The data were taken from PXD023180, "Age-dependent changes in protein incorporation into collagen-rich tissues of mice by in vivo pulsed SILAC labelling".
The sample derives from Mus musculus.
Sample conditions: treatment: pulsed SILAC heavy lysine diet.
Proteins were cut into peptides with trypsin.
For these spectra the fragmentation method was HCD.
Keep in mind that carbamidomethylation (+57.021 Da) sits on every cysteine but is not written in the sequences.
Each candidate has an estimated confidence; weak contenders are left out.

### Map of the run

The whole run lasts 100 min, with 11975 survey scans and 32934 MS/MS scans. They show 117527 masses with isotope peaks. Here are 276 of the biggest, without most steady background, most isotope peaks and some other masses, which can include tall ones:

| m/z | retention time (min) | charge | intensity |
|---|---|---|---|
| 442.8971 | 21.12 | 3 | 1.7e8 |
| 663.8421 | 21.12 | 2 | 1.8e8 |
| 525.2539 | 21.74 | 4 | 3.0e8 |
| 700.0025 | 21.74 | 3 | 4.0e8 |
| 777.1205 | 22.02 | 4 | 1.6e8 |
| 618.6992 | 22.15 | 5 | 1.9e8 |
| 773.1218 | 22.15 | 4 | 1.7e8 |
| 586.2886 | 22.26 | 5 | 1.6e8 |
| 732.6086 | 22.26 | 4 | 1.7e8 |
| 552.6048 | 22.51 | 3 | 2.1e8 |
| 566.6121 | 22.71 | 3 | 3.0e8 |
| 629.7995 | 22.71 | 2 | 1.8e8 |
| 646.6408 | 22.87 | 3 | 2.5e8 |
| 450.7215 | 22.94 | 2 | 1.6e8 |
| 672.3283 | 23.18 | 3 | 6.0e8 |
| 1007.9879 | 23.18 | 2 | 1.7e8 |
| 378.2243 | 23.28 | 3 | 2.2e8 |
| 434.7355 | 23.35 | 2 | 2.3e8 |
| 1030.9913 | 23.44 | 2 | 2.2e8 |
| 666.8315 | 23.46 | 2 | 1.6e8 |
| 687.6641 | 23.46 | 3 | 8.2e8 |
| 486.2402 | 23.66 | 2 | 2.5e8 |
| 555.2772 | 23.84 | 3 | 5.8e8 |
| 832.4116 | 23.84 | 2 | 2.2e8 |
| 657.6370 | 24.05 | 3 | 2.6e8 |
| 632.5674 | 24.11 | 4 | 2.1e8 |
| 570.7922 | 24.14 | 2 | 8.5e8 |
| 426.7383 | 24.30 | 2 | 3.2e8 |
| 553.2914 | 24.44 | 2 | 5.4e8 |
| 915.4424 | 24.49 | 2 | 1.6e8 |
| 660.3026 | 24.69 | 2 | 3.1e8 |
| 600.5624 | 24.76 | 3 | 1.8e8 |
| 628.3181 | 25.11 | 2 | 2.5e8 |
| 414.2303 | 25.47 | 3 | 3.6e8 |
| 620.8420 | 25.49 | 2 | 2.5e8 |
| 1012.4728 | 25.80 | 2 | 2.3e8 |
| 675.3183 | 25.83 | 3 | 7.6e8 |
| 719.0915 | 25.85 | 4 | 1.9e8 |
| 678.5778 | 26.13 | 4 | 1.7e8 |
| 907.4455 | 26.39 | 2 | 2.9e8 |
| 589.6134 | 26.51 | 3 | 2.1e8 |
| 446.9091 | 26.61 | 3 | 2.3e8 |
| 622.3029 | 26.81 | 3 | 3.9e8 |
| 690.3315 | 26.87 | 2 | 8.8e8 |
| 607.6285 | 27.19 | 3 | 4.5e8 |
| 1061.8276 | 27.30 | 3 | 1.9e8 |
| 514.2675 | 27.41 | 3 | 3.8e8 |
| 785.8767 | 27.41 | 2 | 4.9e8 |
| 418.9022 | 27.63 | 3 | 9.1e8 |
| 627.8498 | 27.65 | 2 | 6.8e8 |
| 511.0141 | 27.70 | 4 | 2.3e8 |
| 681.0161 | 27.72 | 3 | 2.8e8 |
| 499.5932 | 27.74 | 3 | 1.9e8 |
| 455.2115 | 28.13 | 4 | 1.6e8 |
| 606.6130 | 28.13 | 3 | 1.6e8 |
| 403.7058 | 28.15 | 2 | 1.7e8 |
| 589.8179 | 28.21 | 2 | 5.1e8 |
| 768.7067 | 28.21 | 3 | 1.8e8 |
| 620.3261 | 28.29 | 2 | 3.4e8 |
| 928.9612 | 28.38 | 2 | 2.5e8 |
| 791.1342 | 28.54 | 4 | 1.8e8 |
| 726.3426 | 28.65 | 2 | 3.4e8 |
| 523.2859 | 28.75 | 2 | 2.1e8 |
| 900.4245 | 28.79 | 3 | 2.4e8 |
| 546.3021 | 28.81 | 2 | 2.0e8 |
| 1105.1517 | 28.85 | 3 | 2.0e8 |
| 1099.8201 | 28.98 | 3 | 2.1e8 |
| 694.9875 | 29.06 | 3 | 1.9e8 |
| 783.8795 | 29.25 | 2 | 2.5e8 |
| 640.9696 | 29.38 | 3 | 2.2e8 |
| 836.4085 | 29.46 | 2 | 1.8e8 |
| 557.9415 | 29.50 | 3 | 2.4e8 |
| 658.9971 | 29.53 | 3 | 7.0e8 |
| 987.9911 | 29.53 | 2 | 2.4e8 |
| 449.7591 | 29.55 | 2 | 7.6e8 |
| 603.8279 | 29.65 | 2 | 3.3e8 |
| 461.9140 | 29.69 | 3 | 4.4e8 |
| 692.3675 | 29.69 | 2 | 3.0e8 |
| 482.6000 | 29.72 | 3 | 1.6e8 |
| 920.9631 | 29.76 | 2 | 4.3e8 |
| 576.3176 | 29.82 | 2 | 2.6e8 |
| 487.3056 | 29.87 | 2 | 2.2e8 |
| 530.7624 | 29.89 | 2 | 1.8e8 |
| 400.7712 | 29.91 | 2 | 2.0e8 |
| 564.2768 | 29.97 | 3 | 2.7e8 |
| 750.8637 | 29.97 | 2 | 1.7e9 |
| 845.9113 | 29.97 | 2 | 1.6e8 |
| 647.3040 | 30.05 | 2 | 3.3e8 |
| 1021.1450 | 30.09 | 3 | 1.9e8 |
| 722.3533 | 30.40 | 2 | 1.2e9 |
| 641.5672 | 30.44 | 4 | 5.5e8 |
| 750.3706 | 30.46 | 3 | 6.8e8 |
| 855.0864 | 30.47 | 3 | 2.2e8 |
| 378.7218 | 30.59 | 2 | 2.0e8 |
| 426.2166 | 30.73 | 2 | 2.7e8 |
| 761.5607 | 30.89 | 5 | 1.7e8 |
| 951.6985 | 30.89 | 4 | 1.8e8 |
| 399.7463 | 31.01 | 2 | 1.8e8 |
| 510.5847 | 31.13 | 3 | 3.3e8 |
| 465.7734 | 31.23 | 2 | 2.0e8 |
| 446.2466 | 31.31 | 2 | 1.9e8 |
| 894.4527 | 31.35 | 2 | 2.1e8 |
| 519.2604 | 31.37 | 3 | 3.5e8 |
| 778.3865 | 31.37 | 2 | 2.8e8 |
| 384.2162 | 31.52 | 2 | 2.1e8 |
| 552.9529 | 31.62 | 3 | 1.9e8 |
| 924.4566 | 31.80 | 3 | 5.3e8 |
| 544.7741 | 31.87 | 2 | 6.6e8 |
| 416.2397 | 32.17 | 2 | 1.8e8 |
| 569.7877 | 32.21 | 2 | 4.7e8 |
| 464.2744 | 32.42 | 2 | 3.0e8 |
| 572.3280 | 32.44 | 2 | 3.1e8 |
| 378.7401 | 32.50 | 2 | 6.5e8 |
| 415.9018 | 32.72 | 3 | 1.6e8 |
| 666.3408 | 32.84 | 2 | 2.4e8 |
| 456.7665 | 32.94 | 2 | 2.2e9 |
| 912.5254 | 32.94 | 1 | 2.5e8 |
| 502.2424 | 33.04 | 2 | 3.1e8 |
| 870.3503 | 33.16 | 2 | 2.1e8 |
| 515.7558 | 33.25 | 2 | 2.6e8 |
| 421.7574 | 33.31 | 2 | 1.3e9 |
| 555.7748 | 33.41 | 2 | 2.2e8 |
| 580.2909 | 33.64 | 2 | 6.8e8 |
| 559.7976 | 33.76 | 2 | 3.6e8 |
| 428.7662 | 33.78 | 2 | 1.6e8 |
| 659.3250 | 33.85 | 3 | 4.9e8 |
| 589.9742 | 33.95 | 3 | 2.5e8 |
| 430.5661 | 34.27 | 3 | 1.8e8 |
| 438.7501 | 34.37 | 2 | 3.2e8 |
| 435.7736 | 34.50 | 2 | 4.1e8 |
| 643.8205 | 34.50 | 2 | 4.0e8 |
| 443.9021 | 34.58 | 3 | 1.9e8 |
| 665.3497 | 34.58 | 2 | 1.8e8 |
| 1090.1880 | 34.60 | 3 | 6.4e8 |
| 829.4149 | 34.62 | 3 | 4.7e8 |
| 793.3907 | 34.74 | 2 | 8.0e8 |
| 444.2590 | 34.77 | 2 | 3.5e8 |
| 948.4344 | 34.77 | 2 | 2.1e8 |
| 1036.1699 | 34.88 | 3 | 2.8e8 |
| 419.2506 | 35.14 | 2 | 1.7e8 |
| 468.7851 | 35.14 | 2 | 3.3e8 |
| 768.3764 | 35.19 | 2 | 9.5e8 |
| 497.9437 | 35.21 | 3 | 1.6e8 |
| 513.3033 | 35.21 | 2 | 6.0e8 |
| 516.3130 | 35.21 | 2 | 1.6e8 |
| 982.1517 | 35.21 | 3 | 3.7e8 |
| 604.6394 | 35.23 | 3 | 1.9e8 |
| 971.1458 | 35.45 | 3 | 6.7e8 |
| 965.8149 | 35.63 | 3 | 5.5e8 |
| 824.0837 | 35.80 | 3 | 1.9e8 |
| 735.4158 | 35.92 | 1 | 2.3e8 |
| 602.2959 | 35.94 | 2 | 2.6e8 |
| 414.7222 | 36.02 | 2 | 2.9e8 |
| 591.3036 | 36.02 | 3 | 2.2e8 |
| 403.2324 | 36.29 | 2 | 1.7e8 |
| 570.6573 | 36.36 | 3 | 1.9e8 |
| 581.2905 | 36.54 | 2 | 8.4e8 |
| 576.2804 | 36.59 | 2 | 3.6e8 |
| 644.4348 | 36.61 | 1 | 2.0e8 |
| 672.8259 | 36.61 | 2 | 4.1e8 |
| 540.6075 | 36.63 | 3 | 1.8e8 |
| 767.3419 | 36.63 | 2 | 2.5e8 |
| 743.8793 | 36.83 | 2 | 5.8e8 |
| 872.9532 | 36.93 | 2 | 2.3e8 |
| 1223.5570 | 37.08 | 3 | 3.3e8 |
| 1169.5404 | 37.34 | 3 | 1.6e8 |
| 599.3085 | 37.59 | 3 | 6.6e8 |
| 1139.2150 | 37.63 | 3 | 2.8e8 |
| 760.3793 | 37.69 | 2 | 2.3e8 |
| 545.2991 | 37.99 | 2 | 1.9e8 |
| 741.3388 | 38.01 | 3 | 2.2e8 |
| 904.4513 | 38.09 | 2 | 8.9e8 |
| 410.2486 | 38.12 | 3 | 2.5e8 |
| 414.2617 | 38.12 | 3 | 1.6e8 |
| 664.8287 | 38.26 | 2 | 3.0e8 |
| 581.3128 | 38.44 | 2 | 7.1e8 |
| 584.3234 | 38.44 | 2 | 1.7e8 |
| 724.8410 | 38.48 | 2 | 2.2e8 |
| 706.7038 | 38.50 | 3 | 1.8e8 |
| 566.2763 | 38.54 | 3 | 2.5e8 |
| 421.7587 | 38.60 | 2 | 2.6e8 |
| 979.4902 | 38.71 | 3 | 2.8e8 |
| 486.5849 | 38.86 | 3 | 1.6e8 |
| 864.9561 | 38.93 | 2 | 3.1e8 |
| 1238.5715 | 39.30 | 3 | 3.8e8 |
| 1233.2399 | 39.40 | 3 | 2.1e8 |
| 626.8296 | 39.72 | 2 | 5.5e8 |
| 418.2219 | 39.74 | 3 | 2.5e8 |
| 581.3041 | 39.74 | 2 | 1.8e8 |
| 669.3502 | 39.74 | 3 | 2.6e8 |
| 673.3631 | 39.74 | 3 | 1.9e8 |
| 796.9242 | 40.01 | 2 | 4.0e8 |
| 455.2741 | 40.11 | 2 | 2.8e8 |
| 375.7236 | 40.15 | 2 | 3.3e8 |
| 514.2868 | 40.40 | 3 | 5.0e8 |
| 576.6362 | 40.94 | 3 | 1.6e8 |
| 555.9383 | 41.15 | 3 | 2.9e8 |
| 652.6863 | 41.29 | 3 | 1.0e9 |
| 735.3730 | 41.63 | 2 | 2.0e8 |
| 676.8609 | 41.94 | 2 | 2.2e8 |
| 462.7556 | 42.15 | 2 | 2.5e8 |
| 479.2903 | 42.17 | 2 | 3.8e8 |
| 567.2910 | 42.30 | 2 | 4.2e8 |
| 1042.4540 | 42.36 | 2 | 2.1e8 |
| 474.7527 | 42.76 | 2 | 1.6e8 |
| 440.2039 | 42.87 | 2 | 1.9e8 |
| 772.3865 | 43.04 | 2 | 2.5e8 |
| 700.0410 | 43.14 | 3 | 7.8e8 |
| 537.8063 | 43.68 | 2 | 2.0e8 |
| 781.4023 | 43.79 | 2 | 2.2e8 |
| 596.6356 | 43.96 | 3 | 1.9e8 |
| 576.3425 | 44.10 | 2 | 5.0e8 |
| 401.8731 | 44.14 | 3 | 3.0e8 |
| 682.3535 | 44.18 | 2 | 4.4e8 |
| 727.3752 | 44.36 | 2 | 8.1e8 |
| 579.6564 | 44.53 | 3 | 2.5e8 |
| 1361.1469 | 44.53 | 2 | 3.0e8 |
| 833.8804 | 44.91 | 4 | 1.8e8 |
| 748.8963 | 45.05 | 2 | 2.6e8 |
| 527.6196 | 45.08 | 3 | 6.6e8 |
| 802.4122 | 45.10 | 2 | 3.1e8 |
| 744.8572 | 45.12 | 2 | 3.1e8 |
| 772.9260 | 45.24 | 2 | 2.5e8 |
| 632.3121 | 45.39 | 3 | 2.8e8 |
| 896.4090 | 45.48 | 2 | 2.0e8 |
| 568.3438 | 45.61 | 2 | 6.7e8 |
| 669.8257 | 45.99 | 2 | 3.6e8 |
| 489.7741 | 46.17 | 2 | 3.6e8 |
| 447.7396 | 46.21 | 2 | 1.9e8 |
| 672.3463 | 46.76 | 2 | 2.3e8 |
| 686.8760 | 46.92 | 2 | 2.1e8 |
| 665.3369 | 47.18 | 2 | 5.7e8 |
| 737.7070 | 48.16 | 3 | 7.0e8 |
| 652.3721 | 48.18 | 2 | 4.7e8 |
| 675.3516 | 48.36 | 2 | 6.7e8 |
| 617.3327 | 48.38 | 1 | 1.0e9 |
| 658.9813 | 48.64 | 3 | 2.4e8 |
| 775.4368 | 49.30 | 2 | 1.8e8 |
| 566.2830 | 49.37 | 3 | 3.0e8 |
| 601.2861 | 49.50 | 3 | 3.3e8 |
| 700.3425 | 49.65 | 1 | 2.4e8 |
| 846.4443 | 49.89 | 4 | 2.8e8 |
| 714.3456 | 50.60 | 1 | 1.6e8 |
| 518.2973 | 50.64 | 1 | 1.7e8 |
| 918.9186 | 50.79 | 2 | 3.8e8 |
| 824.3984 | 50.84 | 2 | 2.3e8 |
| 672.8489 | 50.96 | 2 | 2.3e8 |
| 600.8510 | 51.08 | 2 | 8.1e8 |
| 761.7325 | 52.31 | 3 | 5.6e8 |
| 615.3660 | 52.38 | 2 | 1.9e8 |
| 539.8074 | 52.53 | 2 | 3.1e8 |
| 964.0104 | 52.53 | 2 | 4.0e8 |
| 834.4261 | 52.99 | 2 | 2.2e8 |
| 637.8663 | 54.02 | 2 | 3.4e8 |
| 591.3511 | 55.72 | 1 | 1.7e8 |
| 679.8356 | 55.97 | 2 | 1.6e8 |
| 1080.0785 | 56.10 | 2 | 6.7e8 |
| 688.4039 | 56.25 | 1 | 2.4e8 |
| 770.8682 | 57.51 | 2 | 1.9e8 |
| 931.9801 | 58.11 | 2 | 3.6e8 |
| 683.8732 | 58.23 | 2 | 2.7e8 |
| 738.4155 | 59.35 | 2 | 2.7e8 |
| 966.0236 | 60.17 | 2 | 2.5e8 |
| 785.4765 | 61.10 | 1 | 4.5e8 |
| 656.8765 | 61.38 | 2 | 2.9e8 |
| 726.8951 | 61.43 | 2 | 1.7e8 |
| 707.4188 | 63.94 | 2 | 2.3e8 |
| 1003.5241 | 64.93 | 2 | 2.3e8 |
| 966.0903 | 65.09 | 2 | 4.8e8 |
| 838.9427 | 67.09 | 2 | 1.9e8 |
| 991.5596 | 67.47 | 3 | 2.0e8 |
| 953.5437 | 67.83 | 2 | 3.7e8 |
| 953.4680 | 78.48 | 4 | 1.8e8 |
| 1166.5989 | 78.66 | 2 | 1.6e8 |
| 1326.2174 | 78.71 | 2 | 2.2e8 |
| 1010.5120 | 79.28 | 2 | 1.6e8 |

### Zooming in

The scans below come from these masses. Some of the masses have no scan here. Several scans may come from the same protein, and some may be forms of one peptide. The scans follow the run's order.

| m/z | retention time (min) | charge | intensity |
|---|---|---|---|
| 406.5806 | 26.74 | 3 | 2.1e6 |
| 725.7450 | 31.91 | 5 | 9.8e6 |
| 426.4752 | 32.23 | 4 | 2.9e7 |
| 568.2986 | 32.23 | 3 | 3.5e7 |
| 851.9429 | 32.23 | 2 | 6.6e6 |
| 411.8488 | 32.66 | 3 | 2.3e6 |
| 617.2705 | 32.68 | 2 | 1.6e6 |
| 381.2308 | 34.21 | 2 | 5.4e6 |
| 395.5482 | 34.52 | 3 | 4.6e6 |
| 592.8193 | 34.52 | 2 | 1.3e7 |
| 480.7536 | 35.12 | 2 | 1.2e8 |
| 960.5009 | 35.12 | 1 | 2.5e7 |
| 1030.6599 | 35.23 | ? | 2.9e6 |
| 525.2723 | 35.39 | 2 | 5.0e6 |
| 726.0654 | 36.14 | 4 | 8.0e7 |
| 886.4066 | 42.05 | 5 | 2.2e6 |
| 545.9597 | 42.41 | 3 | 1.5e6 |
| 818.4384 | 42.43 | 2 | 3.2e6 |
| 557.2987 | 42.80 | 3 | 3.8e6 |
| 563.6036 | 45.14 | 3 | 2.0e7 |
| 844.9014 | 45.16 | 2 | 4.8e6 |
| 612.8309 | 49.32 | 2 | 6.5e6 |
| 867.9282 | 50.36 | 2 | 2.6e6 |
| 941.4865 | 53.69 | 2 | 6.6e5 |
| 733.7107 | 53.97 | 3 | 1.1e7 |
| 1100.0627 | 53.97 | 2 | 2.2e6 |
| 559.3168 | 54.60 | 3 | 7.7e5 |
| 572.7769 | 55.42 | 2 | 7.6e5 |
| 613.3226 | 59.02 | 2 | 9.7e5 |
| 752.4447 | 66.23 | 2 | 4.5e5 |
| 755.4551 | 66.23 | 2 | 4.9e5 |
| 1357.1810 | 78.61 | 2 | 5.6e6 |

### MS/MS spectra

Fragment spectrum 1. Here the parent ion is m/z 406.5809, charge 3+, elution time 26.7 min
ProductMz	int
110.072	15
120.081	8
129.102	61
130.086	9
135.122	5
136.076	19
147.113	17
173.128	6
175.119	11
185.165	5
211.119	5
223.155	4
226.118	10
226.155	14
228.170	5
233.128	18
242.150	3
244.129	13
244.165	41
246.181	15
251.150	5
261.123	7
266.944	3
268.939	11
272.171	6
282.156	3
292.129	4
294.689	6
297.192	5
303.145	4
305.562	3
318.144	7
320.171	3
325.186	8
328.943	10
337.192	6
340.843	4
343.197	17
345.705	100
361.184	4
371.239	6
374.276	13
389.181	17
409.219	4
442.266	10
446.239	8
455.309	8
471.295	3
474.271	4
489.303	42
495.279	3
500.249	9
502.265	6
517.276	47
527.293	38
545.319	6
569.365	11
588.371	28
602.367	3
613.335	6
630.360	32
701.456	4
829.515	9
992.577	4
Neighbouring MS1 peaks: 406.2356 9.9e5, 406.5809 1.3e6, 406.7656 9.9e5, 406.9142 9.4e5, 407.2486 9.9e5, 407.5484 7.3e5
Leading candidate: KPYGALVDKVK (99%)
From: Collagen alpha-1(VI) chain (Col6a1, Q04857)
Interpreted peaks:
129.10	y1-H2O
130.09	y1-NH3
136.08	imm Y
147.11	y1
226.16	b2
228.17	y2-H2O
242.15	internal GAL
246.18	y2
292.13	internal YGA
294.69	y5++
318.14	internal PYG
343.20	internal VDK
374.28	y3
389.18	internal PYGA
442.27	internal VDKV
446.24	b4
471.30	y4-H2O
489.30	y4
500.25	b5-NH3
502.27	internal PYGAL
517.28	b5
545.32	y10++
588.37	y5
602.37	a6
613.34	b6-NH3
630.36	b6
701.46	y6
829.52	y8
992.58	y9

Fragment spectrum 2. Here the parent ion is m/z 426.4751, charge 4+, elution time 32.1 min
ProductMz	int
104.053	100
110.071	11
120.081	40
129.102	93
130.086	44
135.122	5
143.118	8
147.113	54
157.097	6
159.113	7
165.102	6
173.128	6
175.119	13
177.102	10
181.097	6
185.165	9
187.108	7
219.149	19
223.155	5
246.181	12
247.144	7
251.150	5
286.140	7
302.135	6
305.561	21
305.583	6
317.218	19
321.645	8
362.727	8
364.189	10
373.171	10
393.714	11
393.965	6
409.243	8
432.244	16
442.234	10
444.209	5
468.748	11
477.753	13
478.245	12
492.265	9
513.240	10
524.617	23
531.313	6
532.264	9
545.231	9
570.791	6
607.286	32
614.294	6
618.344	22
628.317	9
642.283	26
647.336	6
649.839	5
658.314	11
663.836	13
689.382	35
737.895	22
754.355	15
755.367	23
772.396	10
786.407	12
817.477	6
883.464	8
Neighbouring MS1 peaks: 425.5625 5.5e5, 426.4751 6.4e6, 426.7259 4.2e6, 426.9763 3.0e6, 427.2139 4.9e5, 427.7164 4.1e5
Leading candidate: MPSGRDELKASVDAVK (99%)
From: Collagen alpha-1(VI) chain (Col6a1, Q04857)
Interpreted peaks:
104.05	imm M
129.10	y1-H2O
130.09	y1-NH3
147.11	y1
159.11	y3++
246.18	y2
286.14	internal VDA
302.14	internal SVD
317.22	y3
373.17	internal ASVD
393.71	y15++++
393.97	y15++++ isotope
409.24	y8++
432.24	y4
492.27	y14+++
513.24	internal PSGRD
524.62	y15+++
531.31	y5
618.34	y6
642.28	internal PSGRDE
689.38	y7
737.90	y14++
817.48	y8

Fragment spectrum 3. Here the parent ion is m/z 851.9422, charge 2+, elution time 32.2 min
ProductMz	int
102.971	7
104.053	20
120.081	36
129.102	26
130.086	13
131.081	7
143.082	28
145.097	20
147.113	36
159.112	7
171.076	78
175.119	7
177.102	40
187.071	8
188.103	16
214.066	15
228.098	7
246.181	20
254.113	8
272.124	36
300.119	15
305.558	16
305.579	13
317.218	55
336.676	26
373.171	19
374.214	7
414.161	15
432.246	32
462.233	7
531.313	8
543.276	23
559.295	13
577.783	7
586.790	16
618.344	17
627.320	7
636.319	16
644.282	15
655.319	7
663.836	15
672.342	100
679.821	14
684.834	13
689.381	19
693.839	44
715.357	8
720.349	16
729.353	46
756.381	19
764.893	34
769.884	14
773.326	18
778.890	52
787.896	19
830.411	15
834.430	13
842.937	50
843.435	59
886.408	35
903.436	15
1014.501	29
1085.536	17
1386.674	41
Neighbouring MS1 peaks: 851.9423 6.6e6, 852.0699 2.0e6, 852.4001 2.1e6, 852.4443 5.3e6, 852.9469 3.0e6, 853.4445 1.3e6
The same neutral mass as scan 2, in a different charge state and at about the same time. Recurring here: that scan's y1, y2, y3, y4, y5, y6 and y7.
Leading candidate: MPSGRDELKASVDAVK (99%)
From: Collagen alpha-1(VI) chain (Col6a1, Q04857)
Interpreted peaks:
104.05	imm M
129.10	y1-H2O
130.09	y1-NH3
147.11	y1
187.07	internal DA
246.18	y2
317.22	y3
373.17	internal ASVD
432.25	y4
531.31	y5
543.28	b10++
577.78	b11-H2O++
586.79	b11++
618.34	y6
627.32	b12-H2O++
636.32	b12++
644.28	b6
684.83	b13-H2O++
689.38	y7
693.84	b13++
720.35	b14-H2O++
729.35	b14++
769.88	b15-H2O++
773.33	b7
778.89	b15++
842.94	parent-H2O++
843.44	parent-NH3++
886.41	b8
1014.50	b9
1085.54	b10
1386.67	b13

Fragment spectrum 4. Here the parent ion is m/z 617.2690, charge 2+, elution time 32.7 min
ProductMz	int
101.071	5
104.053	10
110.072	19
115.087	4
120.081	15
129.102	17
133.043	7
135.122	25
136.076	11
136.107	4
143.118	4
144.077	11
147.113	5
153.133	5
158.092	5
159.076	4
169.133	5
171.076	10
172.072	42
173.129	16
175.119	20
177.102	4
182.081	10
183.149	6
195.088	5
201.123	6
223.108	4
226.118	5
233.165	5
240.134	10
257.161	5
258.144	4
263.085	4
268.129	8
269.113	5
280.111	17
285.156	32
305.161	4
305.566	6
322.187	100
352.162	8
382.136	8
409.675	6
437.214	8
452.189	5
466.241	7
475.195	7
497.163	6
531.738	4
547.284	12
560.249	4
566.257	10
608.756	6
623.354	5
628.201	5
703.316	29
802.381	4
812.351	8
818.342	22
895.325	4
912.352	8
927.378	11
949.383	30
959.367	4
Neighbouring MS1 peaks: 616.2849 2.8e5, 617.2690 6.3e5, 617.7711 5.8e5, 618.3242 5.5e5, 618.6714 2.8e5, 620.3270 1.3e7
Leading candidate: NGLMDHEDFR (99%)
From: Alpha-actinin-2 (Actn2, Q9JI91)
Interpreted peaks:
104.05	imm M
110.07	imm H
120.08	imm F
144.08	a2
158.09	y1-NH3
172.07	b2
175.12	y1
257.16	a3
268.13	b3-NH3
285.16	b3
305.16	y2-NH3
322.19	y2
352.16	y5++
382.14	internal DHE
409.68	y6++
437.21	y3
475.20	y7++
497.16	internal DHED
531.74	y8++
560.25	y9++
566.26	y4
608.76	parent-NH3++
703.32	y5
818.34	y6
895.33	b8-NH3
912.35	b8
949.38	y7

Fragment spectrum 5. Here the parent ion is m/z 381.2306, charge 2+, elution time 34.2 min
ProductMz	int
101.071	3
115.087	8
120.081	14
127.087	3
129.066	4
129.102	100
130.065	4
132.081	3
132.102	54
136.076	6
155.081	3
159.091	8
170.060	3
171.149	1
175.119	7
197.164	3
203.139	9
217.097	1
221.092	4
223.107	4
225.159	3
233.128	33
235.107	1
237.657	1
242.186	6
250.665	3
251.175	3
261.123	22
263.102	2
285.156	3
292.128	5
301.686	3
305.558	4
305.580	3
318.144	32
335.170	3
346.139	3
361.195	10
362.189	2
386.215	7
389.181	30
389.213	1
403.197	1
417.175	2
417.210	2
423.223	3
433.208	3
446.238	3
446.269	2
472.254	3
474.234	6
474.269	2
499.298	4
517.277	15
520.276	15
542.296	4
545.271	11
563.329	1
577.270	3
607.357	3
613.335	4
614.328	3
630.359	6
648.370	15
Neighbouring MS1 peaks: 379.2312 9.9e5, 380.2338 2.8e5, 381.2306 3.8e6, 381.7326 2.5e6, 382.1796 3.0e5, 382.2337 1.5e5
Leading candidate: LKPYGAL (98%)
From: Collagen alpha-1(VI) chain (Col6a1, Q04857)
Interpreted peaks:
132.10	y1
136.08	imm Y
203.14	y2
225.16	b2-NH3
242.19	b2
292.13	internal YGA
318.14	internal PYG
389.18	internal PYGA
423.22	y4
446.24	internal KPYG
520.28	y5
542.30	b5-NH3
613.34	b6-NH3
630.36	b6
648.37	y6

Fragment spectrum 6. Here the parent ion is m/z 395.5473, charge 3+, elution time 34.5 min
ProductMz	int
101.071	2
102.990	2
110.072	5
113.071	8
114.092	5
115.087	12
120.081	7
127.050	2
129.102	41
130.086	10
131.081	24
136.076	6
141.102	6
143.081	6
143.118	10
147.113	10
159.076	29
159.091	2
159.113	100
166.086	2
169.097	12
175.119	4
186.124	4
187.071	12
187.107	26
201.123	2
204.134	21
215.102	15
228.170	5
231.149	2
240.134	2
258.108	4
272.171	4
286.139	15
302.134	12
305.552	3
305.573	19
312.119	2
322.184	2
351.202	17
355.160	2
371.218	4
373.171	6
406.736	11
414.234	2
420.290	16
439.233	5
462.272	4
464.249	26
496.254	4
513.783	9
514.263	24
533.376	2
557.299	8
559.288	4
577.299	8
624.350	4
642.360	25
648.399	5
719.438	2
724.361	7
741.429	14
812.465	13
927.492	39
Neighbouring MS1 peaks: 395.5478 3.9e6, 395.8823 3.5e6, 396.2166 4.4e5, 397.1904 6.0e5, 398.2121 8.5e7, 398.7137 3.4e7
Leading candidate: ASVDAVKYFGK (99%)
From: Collagen alpha-1(VI) chain (Col6a1, Q04857)
Interpreted peaks:
120.08	imm F
129.10	y1-H2O
130.09	y1-NH3
131.08	a2
136.08	imm Y
147.11	y1
159.08	b2
186.12	y2-H2O
187.07	internal DA
187.11	y2-NH3
204.13	y2
215.10	internal VD
228.17	internal VK
240.13	b3-H2O
286.14	internal VDA
302.13	internal SVD
351.20	y3
355.16	b4-H2O
371.22	y6++
373.17	b4
406.74	y7++
414.23	internal DAVK
439.23	internal KYF
462.27	internal AVKY
464.25	y8++
496.25	y4-H2O
513.78	y9++
514.26	y4
557.30	y10++
642.36	y5
741.43	y6
812.47	y7
927.49	y8

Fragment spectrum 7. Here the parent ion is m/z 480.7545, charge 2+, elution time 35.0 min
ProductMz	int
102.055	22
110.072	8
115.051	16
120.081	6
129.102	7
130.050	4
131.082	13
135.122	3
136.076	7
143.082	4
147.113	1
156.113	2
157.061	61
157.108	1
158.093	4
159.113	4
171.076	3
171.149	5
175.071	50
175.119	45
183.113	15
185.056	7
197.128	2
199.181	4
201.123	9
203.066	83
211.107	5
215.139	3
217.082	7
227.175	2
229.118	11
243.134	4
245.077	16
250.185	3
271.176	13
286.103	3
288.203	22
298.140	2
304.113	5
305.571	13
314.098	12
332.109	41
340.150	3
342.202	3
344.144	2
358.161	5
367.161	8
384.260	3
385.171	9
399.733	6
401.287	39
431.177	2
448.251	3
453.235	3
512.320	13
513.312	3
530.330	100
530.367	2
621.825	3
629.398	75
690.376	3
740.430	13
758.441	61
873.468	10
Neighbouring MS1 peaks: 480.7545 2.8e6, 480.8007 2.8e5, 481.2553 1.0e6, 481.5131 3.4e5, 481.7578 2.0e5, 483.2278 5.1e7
Leading candidate: SDEVEIIR (99%)
From: Collagen alpha-1(VI) chain (Col6a1, Q04857)
Interpreted peaks:
102.06	imm E
157.11	y1-H2O
158.09	y1-NH3
175.07	a2
175.12	y1
185.06	b2-H2O
199.18	internal II-CO
201.12	internal EV-CO
203.07	b2
211.11	internal EV-H2O
215.14	internal EI-CO
217.08	internal DE-CO
227.18	internal II
229.12	internal EV
243.13	internal EI
245.08	internal DE
271.18	y2-NH3
288.20	y2
304.11	a3
314.10	b3-H2O
332.11	b3
340.15	internal EVE-H2O
342.20	internal VEI
344.14	internal DEV
358.16	internal EVE
384.26	y3-NH3
401.29	y3
431.18	b4
512.32	y4-H2O
530.33	y4
629.40	y5
740.43	y6-H2O
758.44	y6
873.47	y7

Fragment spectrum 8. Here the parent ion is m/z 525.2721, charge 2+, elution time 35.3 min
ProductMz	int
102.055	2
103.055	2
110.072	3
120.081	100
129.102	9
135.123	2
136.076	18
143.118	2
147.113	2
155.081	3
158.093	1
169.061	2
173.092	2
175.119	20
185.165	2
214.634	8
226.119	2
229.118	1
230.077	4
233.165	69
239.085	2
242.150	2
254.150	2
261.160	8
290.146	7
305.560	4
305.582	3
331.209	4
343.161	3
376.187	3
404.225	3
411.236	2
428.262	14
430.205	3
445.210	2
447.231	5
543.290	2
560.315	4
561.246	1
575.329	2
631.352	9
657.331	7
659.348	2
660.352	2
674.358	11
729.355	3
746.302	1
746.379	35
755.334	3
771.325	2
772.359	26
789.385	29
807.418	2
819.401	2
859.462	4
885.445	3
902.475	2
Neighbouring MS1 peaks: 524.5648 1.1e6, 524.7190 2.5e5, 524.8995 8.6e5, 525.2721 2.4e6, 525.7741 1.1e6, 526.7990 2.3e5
Leading candidate: FIDNLR[+0.9840]DR (90%)
From: Collagen alpha-1(VI) chain (Col6a1, Q04857)
Interpreted peaks:
120.08	imm F
158.09	y1-NH3
175.12	y1
229.12	internal ID
230.08	internal DN
233.17	a2
261.16	b2
290.15	y2
343.16	internal IDN
376.19	b3
430.21	y3-NH3
447.23	y3
543.29	y4-NH3
560.32	y4
657.33	y5-NH3
674.36	y5
772.36	y6-NH3
789.39	y6
885.45	y7-NH3
902.48	y7

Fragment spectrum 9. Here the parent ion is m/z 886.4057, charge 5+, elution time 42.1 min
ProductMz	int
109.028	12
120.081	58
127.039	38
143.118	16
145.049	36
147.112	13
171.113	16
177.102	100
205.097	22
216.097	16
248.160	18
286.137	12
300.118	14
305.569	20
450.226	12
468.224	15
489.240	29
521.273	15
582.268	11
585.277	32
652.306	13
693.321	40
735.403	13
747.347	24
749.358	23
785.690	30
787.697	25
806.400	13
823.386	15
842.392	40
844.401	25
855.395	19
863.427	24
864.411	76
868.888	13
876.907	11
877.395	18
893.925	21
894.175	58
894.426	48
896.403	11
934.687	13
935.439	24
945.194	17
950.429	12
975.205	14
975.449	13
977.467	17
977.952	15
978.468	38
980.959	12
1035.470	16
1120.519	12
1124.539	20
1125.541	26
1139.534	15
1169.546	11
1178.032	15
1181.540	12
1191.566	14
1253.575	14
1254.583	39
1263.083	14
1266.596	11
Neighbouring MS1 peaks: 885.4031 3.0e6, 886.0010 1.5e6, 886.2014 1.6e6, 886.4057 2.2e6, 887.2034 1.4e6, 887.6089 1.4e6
Leading candidate: no confident match

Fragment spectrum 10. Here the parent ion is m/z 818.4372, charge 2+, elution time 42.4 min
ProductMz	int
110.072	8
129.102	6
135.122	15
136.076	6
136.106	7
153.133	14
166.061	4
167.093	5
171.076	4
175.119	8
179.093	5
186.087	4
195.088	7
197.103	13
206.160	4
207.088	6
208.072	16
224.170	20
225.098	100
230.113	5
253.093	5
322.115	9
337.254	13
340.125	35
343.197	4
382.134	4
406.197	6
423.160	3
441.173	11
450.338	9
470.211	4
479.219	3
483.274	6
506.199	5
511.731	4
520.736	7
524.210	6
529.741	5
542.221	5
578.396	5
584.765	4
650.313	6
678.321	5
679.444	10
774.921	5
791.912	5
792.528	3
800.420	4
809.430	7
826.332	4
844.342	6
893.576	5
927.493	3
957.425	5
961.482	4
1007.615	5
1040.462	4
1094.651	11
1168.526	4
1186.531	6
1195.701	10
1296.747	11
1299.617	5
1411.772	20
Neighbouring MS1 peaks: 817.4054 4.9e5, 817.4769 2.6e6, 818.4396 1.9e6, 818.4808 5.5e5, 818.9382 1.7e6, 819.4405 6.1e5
Leading candidate: SHDTTSNTLTQLLAK[+6.0201] (99%)
From: Caveolae-associated protein 3 (Cavin3, Q91VJ2)
Interpreted peaks:
110.07	imm H
135.12	y1-H2O
136.11	y1-NH3
153.13	y1
197.10	a2
206.16	y2-H2O
207.09	b2-H2O
224.17	y2
225.10	b2
230.11	internal TQ
253.09	internal HD
322.12	b3-H2O
337.25	y3
340.13	b3
343.20	internal LTQ
423.16	b4-H2O
441.17	b4
450.34	y4
470.21	b9-H2O++
479.22	b9++
520.74	b10-H2O++
524.21	b5-H2O
529.74	b10++
542.22	b5
578.40	y5
584.77	b11-H2O++
650.31	b12++
679.44	y6
774.92	y14++
792.53	y7
809.43	parent-H2O++
826.33	b8-H2O
844.34	b8
893.58	y8
957.43	b9
1007.62	y9
1040.46	b10-H2O
1094.65	y10
1168.53	b11-H2O
1186.53	b11
1195.70	y11
1296.75	y12
1299.62	b12
1411.77	y13

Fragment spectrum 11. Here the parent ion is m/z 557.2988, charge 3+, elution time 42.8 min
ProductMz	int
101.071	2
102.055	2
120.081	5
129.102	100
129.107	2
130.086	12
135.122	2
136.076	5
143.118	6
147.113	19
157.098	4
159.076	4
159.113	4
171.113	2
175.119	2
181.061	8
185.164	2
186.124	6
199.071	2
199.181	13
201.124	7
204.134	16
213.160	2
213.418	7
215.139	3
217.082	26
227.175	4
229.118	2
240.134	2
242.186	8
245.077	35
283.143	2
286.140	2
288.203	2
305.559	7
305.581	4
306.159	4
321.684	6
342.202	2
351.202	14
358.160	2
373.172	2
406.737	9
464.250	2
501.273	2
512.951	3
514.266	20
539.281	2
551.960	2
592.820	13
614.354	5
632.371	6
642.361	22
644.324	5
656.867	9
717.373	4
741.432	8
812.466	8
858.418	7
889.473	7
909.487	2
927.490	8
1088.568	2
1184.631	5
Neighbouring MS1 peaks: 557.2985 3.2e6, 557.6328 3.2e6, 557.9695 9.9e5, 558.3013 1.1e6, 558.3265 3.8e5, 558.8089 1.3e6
Relative to scan 6, the neutral mass is about 485.25 Da heavier. Shared peaks include scan 6's y3, y4, y5, y6, y7, y7++, y8 and y8++. Shifted by that mass: scan 6's b2 to 644.32 (b6 here), b4 to 858.42 (b8 here).
Leading candidate: DELKASVDAVKYFGK (99%)
From: Collagen alpha-1(VI) chain (Col6a1, Q04857)
Interpreted peaks:
102.06	imm E
120.08	imm F
129.10	y1-H2O
130.09	y1-NH3
136.08	imm Y
143.12	internal AV-CO
147.11	y1
159.08	internal AS
171.11	internal AV
186.12	y2-H2O
204.13	y2
217.08	a2
242.19	internal LK
245.08	b2
286.14	internal VDA
321.68	y5++
351.20	y3
358.16	b3
373.17	internal ASVD
406.74	y7++
464.25	y8++
514.27	y4
539.28	b5-H2O
592.82	y11++
642.36	y5
644.32	b6
656.87	y12++
741.43	y6
812.47	y7
858.42	b8
909.49	y8-H2O
927.49	y8
1184.63	y11

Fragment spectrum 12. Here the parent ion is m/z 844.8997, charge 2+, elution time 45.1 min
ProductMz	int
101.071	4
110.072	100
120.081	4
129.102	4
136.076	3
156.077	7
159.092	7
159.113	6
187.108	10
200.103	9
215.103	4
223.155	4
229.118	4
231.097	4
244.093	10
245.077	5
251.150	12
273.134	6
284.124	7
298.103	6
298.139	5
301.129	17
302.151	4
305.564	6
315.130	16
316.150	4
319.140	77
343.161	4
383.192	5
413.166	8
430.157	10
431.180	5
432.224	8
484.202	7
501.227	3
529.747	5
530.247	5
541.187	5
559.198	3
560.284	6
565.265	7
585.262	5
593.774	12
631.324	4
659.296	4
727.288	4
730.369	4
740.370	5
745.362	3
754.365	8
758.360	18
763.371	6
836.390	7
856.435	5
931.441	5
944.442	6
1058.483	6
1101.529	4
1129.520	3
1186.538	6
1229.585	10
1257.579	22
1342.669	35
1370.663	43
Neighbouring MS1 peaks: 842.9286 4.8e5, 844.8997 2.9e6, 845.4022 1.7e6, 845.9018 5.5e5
Leading candidate: CDRNLVWNAGALHY (99%)
From: Collagen alpha-1(VI) chain (Col6a1, Q04857)
Interpreted peaks:
110.07	imm H
136.08	imm Y
159.09	imm W
200.10	internal AGA
223.16	internal LH-CO
251.15	internal LH
301.13	y2-H2O
319.14	y2
432.22	y3
529.75	b8++
530.25	b8++ isotope
560.28	y5
565.27	b9++
585.26	b10-NH3++
593.77	b10++
631.32	y6
659.30	b5
730.37	a6
745.36	y7
754.37	b13++
758.36	b6
836.39	parent-NH3++
931.44	y8
944.44	b7
1058.48	b8
1101.53	a9
1129.52	b9
1186.54	b10
1229.59	a11
1257.58	b11
1342.67	a12
1370.66	b12

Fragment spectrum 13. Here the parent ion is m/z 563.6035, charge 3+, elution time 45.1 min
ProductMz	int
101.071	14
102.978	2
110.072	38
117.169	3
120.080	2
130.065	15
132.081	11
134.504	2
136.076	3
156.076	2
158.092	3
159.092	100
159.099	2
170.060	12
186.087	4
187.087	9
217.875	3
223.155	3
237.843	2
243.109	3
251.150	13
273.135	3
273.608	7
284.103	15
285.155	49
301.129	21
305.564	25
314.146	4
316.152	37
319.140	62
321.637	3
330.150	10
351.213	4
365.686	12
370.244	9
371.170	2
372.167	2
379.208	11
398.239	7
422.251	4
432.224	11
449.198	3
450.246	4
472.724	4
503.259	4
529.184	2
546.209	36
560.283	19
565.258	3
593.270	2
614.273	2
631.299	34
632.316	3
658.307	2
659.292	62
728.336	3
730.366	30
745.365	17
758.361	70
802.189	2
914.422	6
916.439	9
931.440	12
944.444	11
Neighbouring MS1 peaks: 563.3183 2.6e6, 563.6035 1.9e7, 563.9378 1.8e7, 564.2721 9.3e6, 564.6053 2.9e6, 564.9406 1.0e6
The same neutral mass as scan 12, in a different charge state and at about the same time. Recurring here: scan 12's b6, b7, b9++, y2, y3, y5, y7 and y8.
Leading candidate: CDRNLVWNAGALHY (99%)
From: Collagen alpha-1(VI) chain (Col6a1, Q04857)
Interpreted peaks:
110.07	imm H
136.08	imm Y
158.09	internal NA-CO
159.09	imm W
186.09	internal NA
223.16	internal LH-CO
243.11	internal NAG
251.15	internal LH
273.61	b4++
301.13	y2-H2O
314.15	internal NAGA
319.14	y2
321.64	b5-NH3++
330.15	b5++
371.17	b6-NH3++
372.17	internal WNA
379.21	internal GALH
432.22	y3
472.72	b7++
503.26	y4
529.18	b4-NH3
546.21	b4
560.28	y5
565.26	b9++
631.30	a5
659.29	b5
728.34	y7-NH3
730.37	a6
745.37	y7
758.36	b6
914.42	y8-NH3
916.44	a7
931.44	y8
944.44	b7

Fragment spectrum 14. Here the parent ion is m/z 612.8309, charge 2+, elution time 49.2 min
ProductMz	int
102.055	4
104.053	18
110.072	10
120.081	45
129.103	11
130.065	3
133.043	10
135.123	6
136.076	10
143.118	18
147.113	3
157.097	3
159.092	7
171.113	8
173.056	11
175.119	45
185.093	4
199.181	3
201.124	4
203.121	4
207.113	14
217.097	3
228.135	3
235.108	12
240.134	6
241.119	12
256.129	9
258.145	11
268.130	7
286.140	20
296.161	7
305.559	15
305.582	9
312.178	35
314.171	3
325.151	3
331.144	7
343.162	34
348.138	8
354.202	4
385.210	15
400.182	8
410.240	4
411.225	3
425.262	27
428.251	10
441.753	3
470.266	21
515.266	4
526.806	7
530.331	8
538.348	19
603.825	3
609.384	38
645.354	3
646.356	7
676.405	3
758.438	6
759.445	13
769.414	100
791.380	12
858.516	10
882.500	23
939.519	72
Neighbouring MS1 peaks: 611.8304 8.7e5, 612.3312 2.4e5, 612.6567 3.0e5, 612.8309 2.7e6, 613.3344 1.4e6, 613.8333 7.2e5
Leading candidate: DGLGLCALIHR (99%)
From: Alpha-actinin-2 (Actn2, Q9JI91)
Interpreted peaks:
110.07	imm H
133.04	imm C(cam)
143.12	internal GL-CO
171.11	internal GL
173.06	b2
175.12	y1
228.14	internal GLG
258.15	a3
268.13	b3-H2O
286.14	b3
312.18	y2
325.15	b4-H2O
331.14	internal GLC
343.16	b4
385.21	y6++
425.26	y3
441.75	y7++
470.27	y8++
526.81	y9++
538.35	y4
603.83	parent-H2O++
609.38	y5
769.41	y6
882.50	y7
939.52	y8

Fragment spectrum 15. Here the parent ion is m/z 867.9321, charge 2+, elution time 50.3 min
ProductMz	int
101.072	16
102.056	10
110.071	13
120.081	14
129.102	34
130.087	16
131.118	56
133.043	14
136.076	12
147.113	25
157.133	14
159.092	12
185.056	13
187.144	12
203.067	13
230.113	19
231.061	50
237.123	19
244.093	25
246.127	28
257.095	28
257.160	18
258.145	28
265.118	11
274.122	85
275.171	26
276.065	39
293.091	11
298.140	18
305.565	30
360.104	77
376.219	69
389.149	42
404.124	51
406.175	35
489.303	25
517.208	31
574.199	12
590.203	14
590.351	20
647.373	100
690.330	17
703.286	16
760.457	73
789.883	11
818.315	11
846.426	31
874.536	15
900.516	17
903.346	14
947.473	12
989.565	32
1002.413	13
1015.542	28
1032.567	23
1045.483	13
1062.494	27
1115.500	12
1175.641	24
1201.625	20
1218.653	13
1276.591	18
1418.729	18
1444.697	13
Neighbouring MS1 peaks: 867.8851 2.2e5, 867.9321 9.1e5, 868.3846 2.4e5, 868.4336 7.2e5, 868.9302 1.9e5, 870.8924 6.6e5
Leading candidate: ICDQWDR[+0.9840]LGTLTQK (90%)
From: Alpha-actinin-2 (Actn2, Q9JI91)
Interpreted peaks:
101.07	imm Q
129.10	y1-H2O
130.09	y1-NH3
133.04	imm C(cam)
147.11	y1
159.09	imm W
230.11	internal TQ
244.09	internal DQ
246.13	a2
257.16	y2-H2O
258.15	y2-NH3
274.12	b2
275.17	y2
276.07	internal CD
376.22	y3
389.15	b3
404.12	internal CDQ
489.30	y4
517.21	b4
590.20	internal CDQW
590.35	y5
647.37	y6
703.29	b5
760.46	y7
818.32	b6
900.52	y8-NH3
1015.54	y9-NH3
1032.57	y9
1201.63	y10-NH3
1218.65	y10
1444.70	y12-NH3

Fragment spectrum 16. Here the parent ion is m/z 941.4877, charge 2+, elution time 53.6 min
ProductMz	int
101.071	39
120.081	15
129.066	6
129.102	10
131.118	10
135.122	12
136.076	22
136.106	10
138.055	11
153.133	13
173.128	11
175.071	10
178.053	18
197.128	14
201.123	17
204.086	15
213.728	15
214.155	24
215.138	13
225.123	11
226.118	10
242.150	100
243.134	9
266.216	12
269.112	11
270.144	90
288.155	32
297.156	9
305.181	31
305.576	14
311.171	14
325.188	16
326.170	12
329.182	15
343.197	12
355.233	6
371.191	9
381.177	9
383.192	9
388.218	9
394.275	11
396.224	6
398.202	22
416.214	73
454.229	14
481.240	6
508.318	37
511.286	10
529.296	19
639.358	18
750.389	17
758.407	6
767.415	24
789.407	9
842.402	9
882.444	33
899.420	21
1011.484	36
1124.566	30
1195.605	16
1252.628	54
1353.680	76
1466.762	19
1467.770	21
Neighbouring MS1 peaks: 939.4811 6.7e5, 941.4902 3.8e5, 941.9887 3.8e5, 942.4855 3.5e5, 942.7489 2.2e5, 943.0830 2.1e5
Leading candidate: SSIQITGALEDQMNQLK[+6.0201] (99%)
From: Alpha-actinin-2 (Actn2, Q9JI91)
Interpreted peaks:
101.07	imm Q
129.07	internal GA
135.12	y1-H2O
136.11	y1-NH3
153.13	y1
173.13	internal SI-CO
175.07	b2
197.13	internal IT-H2O
201.12	internal SI
214.16	internal IQ-CO
215.14	internal IT
225.12	internal LE-H2O
242.15	internal IQ
243.13	internal LE
266.22	y2
270.14	b3-H2O
288.16	b3
311.17	internal SIQ-H2O
325.19	internal QIT-H2O
329.18	internal SIQ
343.20	internal QIT
355.23	internal IQI
371.19	internal GALE
388.22	a4
394.28	y3
398.20	b4-H2O
416.21	b4
508.32	y4
511.29	b5-H2O
529.30	b5
639.36	y5
750.39	y6-NH3
758.41	b8
767.42	y6
789.41	y14-NH3++
882.44	y7
1011.48	y8
1124.57	y9
1195.61	y10
1252.63	y11
1353.68	y12
1466.76	y13
1467.77	y13 isotope

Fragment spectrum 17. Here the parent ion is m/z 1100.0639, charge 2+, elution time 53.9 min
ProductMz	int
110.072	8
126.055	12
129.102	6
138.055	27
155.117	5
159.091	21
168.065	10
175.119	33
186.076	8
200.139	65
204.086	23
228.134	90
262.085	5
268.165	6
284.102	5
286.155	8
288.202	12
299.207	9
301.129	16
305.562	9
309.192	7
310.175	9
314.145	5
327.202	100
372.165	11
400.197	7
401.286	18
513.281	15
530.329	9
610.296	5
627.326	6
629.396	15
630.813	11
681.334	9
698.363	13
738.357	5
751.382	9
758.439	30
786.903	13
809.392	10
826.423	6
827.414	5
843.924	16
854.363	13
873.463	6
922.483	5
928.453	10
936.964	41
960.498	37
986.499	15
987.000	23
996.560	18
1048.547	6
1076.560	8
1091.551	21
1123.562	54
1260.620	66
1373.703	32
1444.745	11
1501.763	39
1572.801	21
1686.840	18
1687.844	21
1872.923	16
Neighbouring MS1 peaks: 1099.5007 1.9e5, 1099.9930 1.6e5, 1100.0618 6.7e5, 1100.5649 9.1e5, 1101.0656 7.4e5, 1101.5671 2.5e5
Relative to scan 7, the neutral mass is about 1238.62 Da heavier. The peaks in common include that scan's y1, y2, y3, y4, y5, y6 and y7.
Leading candidate: NLVWNAGALHYSDEVEIIR (99%)
From: Collagen alpha-1(VI) chain (Col6a1, Q04857)
Interpreted peaks:
110.07	imm H
159.09	imm W
175.12	y1
200.14	a2
228.13	b2
286.16	internal VW
288.20	y2
299.21	a3
301.13	internal WN
309.19	b3-H2O
310.18	b3-NH3
314.15	internal NAGA
327.20	b3
372.17	internal WNA
400.20	internal VWN
401.29	y3
513.28	b4
530.33	y4
610.30	b5-NH3
627.33	b5
629.40	y5
630.81	y10++
681.33	b6-NH3
698.36	b6
738.36	b7-NH3
751.38	y13++
758.44	y6
786.90	y14++
809.39	b8-NH3
826.42	b8
843.92	y15++
873.46	y7
922.48	b9-NH3
928.45	y16-NH3++
936.96	y16++
960.50	y8
986.50	y17++
987.00	y17++ isotope
1076.56	b10
1091.55	parent-NH3++
1123.56	y9
1260.62	y10
1373.70	y11
1444.75	y12
1501.76	y13
1572.80	y14
1686.84	y15
1687.84	y15 isotope
1872.92	y16

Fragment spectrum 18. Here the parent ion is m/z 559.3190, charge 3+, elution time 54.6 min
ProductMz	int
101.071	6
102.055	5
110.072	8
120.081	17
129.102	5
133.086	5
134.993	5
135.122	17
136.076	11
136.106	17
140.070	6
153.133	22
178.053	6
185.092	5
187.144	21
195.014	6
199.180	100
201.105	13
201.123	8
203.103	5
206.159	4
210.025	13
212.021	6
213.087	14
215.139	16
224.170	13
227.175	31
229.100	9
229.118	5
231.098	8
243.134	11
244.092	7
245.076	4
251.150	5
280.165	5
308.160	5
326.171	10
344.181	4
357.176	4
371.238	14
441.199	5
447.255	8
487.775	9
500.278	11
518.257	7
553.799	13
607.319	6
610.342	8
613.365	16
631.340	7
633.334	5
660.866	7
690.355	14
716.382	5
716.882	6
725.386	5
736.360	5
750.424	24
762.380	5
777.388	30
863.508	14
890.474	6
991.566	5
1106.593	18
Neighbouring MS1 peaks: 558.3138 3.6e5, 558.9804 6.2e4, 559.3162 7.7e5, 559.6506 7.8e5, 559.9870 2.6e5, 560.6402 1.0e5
Leading candidate: LLETIDQLHLEFAK[+6.0201] (99%)
From: Alpha-actinin-2 (Actn2, Q9JI91)
Interpreted peaks:
101.07	imm Q
102.06	imm E
110.07	imm H
120.08	imm F
135.12	y1-H2O
136.11	y1-NH3
153.13	y1
187.14	internal TI-CO
199.18	a2
201.12	internal ID-CO
203.10	internal ET-CO
206.16	y2-H2O
213.09	internal ET-H2O
215.14	internal TI
224.17	y2
227.18	b2
229.12	internal ID
231.10	internal ET
243.13	internal LE
244.09	internal DQ
251.15	internal LH
326.17	internal LET-H2O
344.18	internal LET
357.18	internal IDQ
371.24	y3
487.78	y8-NH3++
500.28	y4
553.80	y9++
610.34	y10++
613.37	y5
660.87	y11++
716.38	y12-H2O++
716.88	y12-H2O++ isotope
725.39	y12++
750.42	y6
863.51	y7
991.57	y8
1106.59	y9

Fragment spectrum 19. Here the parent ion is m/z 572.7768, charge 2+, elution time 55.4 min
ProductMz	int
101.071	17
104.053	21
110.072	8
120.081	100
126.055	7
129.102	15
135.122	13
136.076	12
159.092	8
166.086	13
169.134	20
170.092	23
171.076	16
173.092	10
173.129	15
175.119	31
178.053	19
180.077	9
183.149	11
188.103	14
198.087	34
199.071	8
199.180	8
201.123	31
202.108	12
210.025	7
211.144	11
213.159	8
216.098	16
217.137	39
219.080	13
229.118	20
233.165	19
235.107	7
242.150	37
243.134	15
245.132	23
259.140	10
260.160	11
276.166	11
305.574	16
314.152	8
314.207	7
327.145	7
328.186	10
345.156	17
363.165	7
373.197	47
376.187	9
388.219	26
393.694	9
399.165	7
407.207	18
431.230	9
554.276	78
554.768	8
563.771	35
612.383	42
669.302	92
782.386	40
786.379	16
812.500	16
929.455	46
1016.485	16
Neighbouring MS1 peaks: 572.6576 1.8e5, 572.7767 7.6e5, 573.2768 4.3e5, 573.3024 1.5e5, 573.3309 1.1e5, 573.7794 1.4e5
Leading candidate: QSFIDFMTR (99%)
From: Alpha-actinin-2 (Actn2, Q9JI91)
Interpreted peaks:
101.07	a1
104.05	imm M
120.08	imm F
175.12	y1
188.10	a2
198.09	b2-H2O
199.07	b2-NH3
201.12	internal ID-CO
216.10	b2
229.12	internal ID
235.11	internal SF
259.14	y2-NH3
276.17	y2
345.16	b3-H2O
363.17	b3
376.19	internal FID
407.21	y3
554.28	y4
563.77	parent-H2O++
669.30	y5
782.39	y6
929.46	y7
1016.49	y8

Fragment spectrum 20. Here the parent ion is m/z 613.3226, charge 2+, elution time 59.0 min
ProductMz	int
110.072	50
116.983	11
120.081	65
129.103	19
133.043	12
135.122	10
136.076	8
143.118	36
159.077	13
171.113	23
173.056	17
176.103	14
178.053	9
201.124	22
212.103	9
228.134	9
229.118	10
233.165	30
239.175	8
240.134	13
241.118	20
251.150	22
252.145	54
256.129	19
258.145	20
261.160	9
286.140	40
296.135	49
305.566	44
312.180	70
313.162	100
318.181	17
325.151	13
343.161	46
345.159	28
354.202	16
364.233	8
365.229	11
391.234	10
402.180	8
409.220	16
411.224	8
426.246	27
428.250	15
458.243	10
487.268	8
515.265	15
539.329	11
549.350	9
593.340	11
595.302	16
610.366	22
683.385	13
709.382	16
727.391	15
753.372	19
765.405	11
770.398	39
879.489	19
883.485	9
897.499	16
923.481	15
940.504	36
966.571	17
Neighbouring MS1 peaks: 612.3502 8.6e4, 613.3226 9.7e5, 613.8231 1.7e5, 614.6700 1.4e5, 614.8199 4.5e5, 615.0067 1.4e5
Relative to scan 14, this peptide measures about 0.98 Da heavier. Recurring here: that scan's b2, b3 and b4. Moved by the same mass: that scan's y1 to 176.10, y2 to 313.16, y3 to 426.25, y4 to 539.33, y5 to 610.37.
Leading candidate: DGLGLCALIHR[+0.9840] (90%)
From: Alpha-actinin-2 (Actn2, Q9JI91)
Interpreted peaks:
110.07	imm H
133.04	imm C(cam)
143.12	internal GL-CO
159.08	y1-NH3
171.11	internal GL
173.06	b2
176.10	y1
228.13	internal GLG
251.15	internal IH
258.15	a3
286.14	b3
296.14	y2-NH3
313.16	y2
325.15	b4-H2O
343.16	b4
345.16	internal LCA
364.23	internal LIH
402.18	internal GLCA
409.22	y3-NH3
426.25	y3
458.24	internal LCAL
539.33	y4
593.34	y5-NH3
610.37	y5
753.37	y6-NH3
770.40	y6
883.49	y7
923.48	y8-NH3
940.50	y8

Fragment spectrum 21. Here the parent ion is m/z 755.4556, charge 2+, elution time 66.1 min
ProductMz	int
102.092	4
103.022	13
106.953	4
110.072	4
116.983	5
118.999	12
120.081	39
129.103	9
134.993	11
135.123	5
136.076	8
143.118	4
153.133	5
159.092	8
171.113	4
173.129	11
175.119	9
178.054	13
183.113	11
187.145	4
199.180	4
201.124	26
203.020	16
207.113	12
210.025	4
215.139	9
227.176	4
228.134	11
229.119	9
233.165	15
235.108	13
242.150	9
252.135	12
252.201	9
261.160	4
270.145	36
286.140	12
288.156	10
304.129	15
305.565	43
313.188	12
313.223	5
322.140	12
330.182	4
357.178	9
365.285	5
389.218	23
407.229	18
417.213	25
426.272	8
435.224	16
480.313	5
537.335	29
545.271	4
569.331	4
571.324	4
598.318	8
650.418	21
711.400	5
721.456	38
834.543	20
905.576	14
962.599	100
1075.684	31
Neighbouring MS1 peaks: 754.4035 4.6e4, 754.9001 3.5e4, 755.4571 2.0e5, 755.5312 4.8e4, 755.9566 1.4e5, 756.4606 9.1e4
Leading candidate: LSSFIGAIAIGDLVK[+6.0201] (99%)
From: T-complex protein 1 subunit beta (Cct2, P80314)
Interpreted peaks:
120.08	imm F
135.12	y1-H2O
143.12	internal IG-CO
153.13	y1
171.11	internal IG
173.13	a2
183.11	b2-H2O
201.12	b2
207.11	internal SF-CO
229.12	internal DL
233.17	internal FI-CO
235.11	internal SF
242.15	internal IGA
252.20	y2
261.16	internal FI
270.15	b3-H2O
286.14	internal IGD
288.16	b3
304.13	internal SSF-H2O
313.19	internal GAIA
322.14	internal SSF
357.18	internal AIGD
365.29	y3
389.22	internal FIGA
407.23	a4
417.21	b4-H2O
435.22	b4
480.31	y4
537.34	y5
650.42	y6
721.46	y7
834.54	y8
905.58	y9
962.60	y10
1075.68	y11

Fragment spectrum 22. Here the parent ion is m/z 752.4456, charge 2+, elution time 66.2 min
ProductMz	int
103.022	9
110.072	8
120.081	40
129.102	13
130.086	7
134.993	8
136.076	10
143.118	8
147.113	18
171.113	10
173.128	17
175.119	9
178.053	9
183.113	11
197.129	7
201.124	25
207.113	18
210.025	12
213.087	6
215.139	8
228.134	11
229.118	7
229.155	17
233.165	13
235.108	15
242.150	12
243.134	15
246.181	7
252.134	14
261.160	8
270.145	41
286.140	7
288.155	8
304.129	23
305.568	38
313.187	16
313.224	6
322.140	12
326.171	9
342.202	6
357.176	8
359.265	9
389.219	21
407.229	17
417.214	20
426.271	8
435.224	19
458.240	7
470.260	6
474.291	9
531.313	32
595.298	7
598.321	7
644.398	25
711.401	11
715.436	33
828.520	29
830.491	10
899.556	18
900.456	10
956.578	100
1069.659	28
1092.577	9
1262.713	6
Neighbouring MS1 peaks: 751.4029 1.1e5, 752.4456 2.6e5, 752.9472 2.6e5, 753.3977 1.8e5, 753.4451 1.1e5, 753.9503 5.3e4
Against scan 21, this peptide measures about 6.02 Da lighter. Shared peaks include that scan's b2, b3 and b4. Shifted by that mass: scan 21's y1 to 147.11, y2 to 246.18, y3 to 359.27, y4 to 474.29, y5 to 531.31.
Leading candidate: LSSFIGAIAIGDLVK (99%)
From: T-complex protein 1 subunit beta (Cct2, P80314)
Interpreted peaks:
120.08	imm F
129.10	y1-H2O
130.09	y1-NH3
143.12	internal IG-CO
147.11	y1
171.11	internal IG
173.13	a2
183.11	b2-H2O
201.12	b2
207.11	internal SF-CO
229.12	internal DL
229.16	y2-NH3
233.17	internal FI-CO
235.11	internal SF
242.15	internal IGA
246.18	y2
261.16	internal FI
270.15	b3-H2O
286.14	internal IGD
288.16	b3
304.13	internal SSF-H2O
313.19	internal GAIA
322.14	internal SSF
357.18	internal AIGD
359.27	y3
389.22	internal FIGA
407.23	a4
417.21	b4-H2O
435.22	b4
474.29	y4
531.31	y5
644.40	y6
715.44	y7
828.52	y8
899.56	y9
956.58	y10
1069.66	y11

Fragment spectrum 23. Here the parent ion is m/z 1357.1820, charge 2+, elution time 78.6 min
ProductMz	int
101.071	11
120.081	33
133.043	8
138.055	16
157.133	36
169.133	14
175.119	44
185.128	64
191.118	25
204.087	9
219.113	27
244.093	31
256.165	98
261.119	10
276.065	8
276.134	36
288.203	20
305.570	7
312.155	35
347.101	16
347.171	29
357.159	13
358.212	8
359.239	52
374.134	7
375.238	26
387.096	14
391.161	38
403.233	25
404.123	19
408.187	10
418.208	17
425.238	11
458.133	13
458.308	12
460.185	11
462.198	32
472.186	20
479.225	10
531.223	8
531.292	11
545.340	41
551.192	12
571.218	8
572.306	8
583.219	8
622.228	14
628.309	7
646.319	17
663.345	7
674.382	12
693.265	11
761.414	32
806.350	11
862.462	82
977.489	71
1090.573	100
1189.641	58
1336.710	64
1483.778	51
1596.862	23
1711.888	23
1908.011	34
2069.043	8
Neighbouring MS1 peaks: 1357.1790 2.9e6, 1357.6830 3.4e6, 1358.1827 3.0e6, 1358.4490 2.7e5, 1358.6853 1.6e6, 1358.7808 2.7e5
Leading candidate: AIAFQDCPVDLFFVLDTSESVALR (99%)
From: Collagen alpha-1(VI) chain (Col6a1, Q04857)
Interpreted peaks:
101.07	imm Q
120.08	imm F
133.04	imm C(cam)
157.13	a2
175.12	y1
185.13	b2
191.12	internal AF-CO
219.11	internal AF
244.09	internal QD
256.17	b3
276.07	internal DC
276.13	internal FQ
288.20	y2
312.16	internal PVD
347.17	internal AFQ
357.16	internal CPV
359.24	y3
375.24	a4
391.16	internal FQD
403.23	b4
404.12	internal QDC
425.24	internal PVDL
458.31	y4
462.20	internal AFQD
472.19	internal DCPV
531.29	b5
545.34	y5
551.19	internal FQDC
572.31	internal PVDLF
628.31	b6-H2O
646.32	b6
674.38	y6
761.41	y7
806.35	b7
862.46	y8
977.49	y9
1090.57	y10
1189.64	y11
1336.71	y12
1483.78	y13
1596.86	y14
1711.89	y15
1908.01	y17

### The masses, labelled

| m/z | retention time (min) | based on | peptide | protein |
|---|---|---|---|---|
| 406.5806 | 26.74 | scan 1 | KPYGALVDKVK | Col6a1 |
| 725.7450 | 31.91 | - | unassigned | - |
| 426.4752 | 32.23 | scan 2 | MPSGRDELKASVDAVK | Col6a1 |
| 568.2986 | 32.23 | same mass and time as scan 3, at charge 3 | MPSGRDELKASVDAVK | Col6a1 |
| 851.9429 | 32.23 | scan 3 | MPSGRDELKASVDAVK | Col6a1 |
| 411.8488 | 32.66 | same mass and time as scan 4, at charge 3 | NGLMDHEDFR | Actn2 |
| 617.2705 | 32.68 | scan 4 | NGLMDHEDFR | Actn2 |
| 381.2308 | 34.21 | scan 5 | LKPYGAL | Col6a1 |
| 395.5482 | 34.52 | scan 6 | ASVDAVKYFGK | Col6a1 |
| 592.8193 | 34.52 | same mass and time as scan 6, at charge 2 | ASVDAVKYFGK | Col6a1 |
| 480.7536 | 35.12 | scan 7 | SDEVEIIR | Col6a1 |
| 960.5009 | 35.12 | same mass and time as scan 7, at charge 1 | SDEVEIIR | Col6a1 |
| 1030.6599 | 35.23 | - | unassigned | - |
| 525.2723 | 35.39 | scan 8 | FIDNLR[+0.9840]DR | Col6a1 |
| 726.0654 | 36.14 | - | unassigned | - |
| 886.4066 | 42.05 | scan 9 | unassigned | - |
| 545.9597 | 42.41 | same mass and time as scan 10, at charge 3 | SHDTTSNTLTQLLAK[+6.0201] | Cavin3 |
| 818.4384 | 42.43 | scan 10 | SHDTTSNTLTQLLAK[+6.0201] | Cavin3 |
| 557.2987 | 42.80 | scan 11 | DELKASVDAVKYFGK | Col6a1 |
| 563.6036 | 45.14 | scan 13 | CDRNLVWNAGALHY | Col6a1 |
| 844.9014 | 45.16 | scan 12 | CDRNLVWNAGALHY | Col6a1 |
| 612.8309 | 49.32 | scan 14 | DGLGLCALIHR | Actn2 |
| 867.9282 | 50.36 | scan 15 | ICDQWDR[+0.9840]LGTLTQK | Actn2 |
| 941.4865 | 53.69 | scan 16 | SSIQITGALEDQMNQLK[+6.0201] | Actn2 |
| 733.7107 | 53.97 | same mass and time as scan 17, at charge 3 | NLVWNAGALHYSDEVEIIR | Col6a1 |
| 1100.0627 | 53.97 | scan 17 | NLVWNAGALHYSDEVEIIR | Col6a1 |
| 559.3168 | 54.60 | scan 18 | LLETIDQLHLEFAK[+6.0201] | Actn2 |
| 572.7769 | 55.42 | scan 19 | QSFIDFMTR | Actn2 |
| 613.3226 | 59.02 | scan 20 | DGLGLCALIHR[+0.9840] | Actn2 |
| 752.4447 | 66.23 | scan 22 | LSSFIGAIAIGDLVK | Cct2 |
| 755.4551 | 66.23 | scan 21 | LSSFIGAIAIGDLVK[+6.0201] | Cct2 |
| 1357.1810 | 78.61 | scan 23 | AIAFQDCPVDLFFVLDTSESVALR | Col6a1 |

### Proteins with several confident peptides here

- Scans 1, 2, 3, 5, 6, 7, 8, 11, 12, 13, 17 and 23: 10 peptides of Collagen alpha-1(VI) chain (Col6a1, Q04857). These scans cover residues 27-62, 68-75, 79-100 and 105-124 of its 1025 residues.
- Scans 4, 14, 15, 16, 18, 19 and 20: 6 peptides of Alpha-actinin-2 (Actn2, Q9JI91). These scans cover residues 182-192, 486-499, 510-523, 663-679, 770-779 and 812-820 of its 894 residues.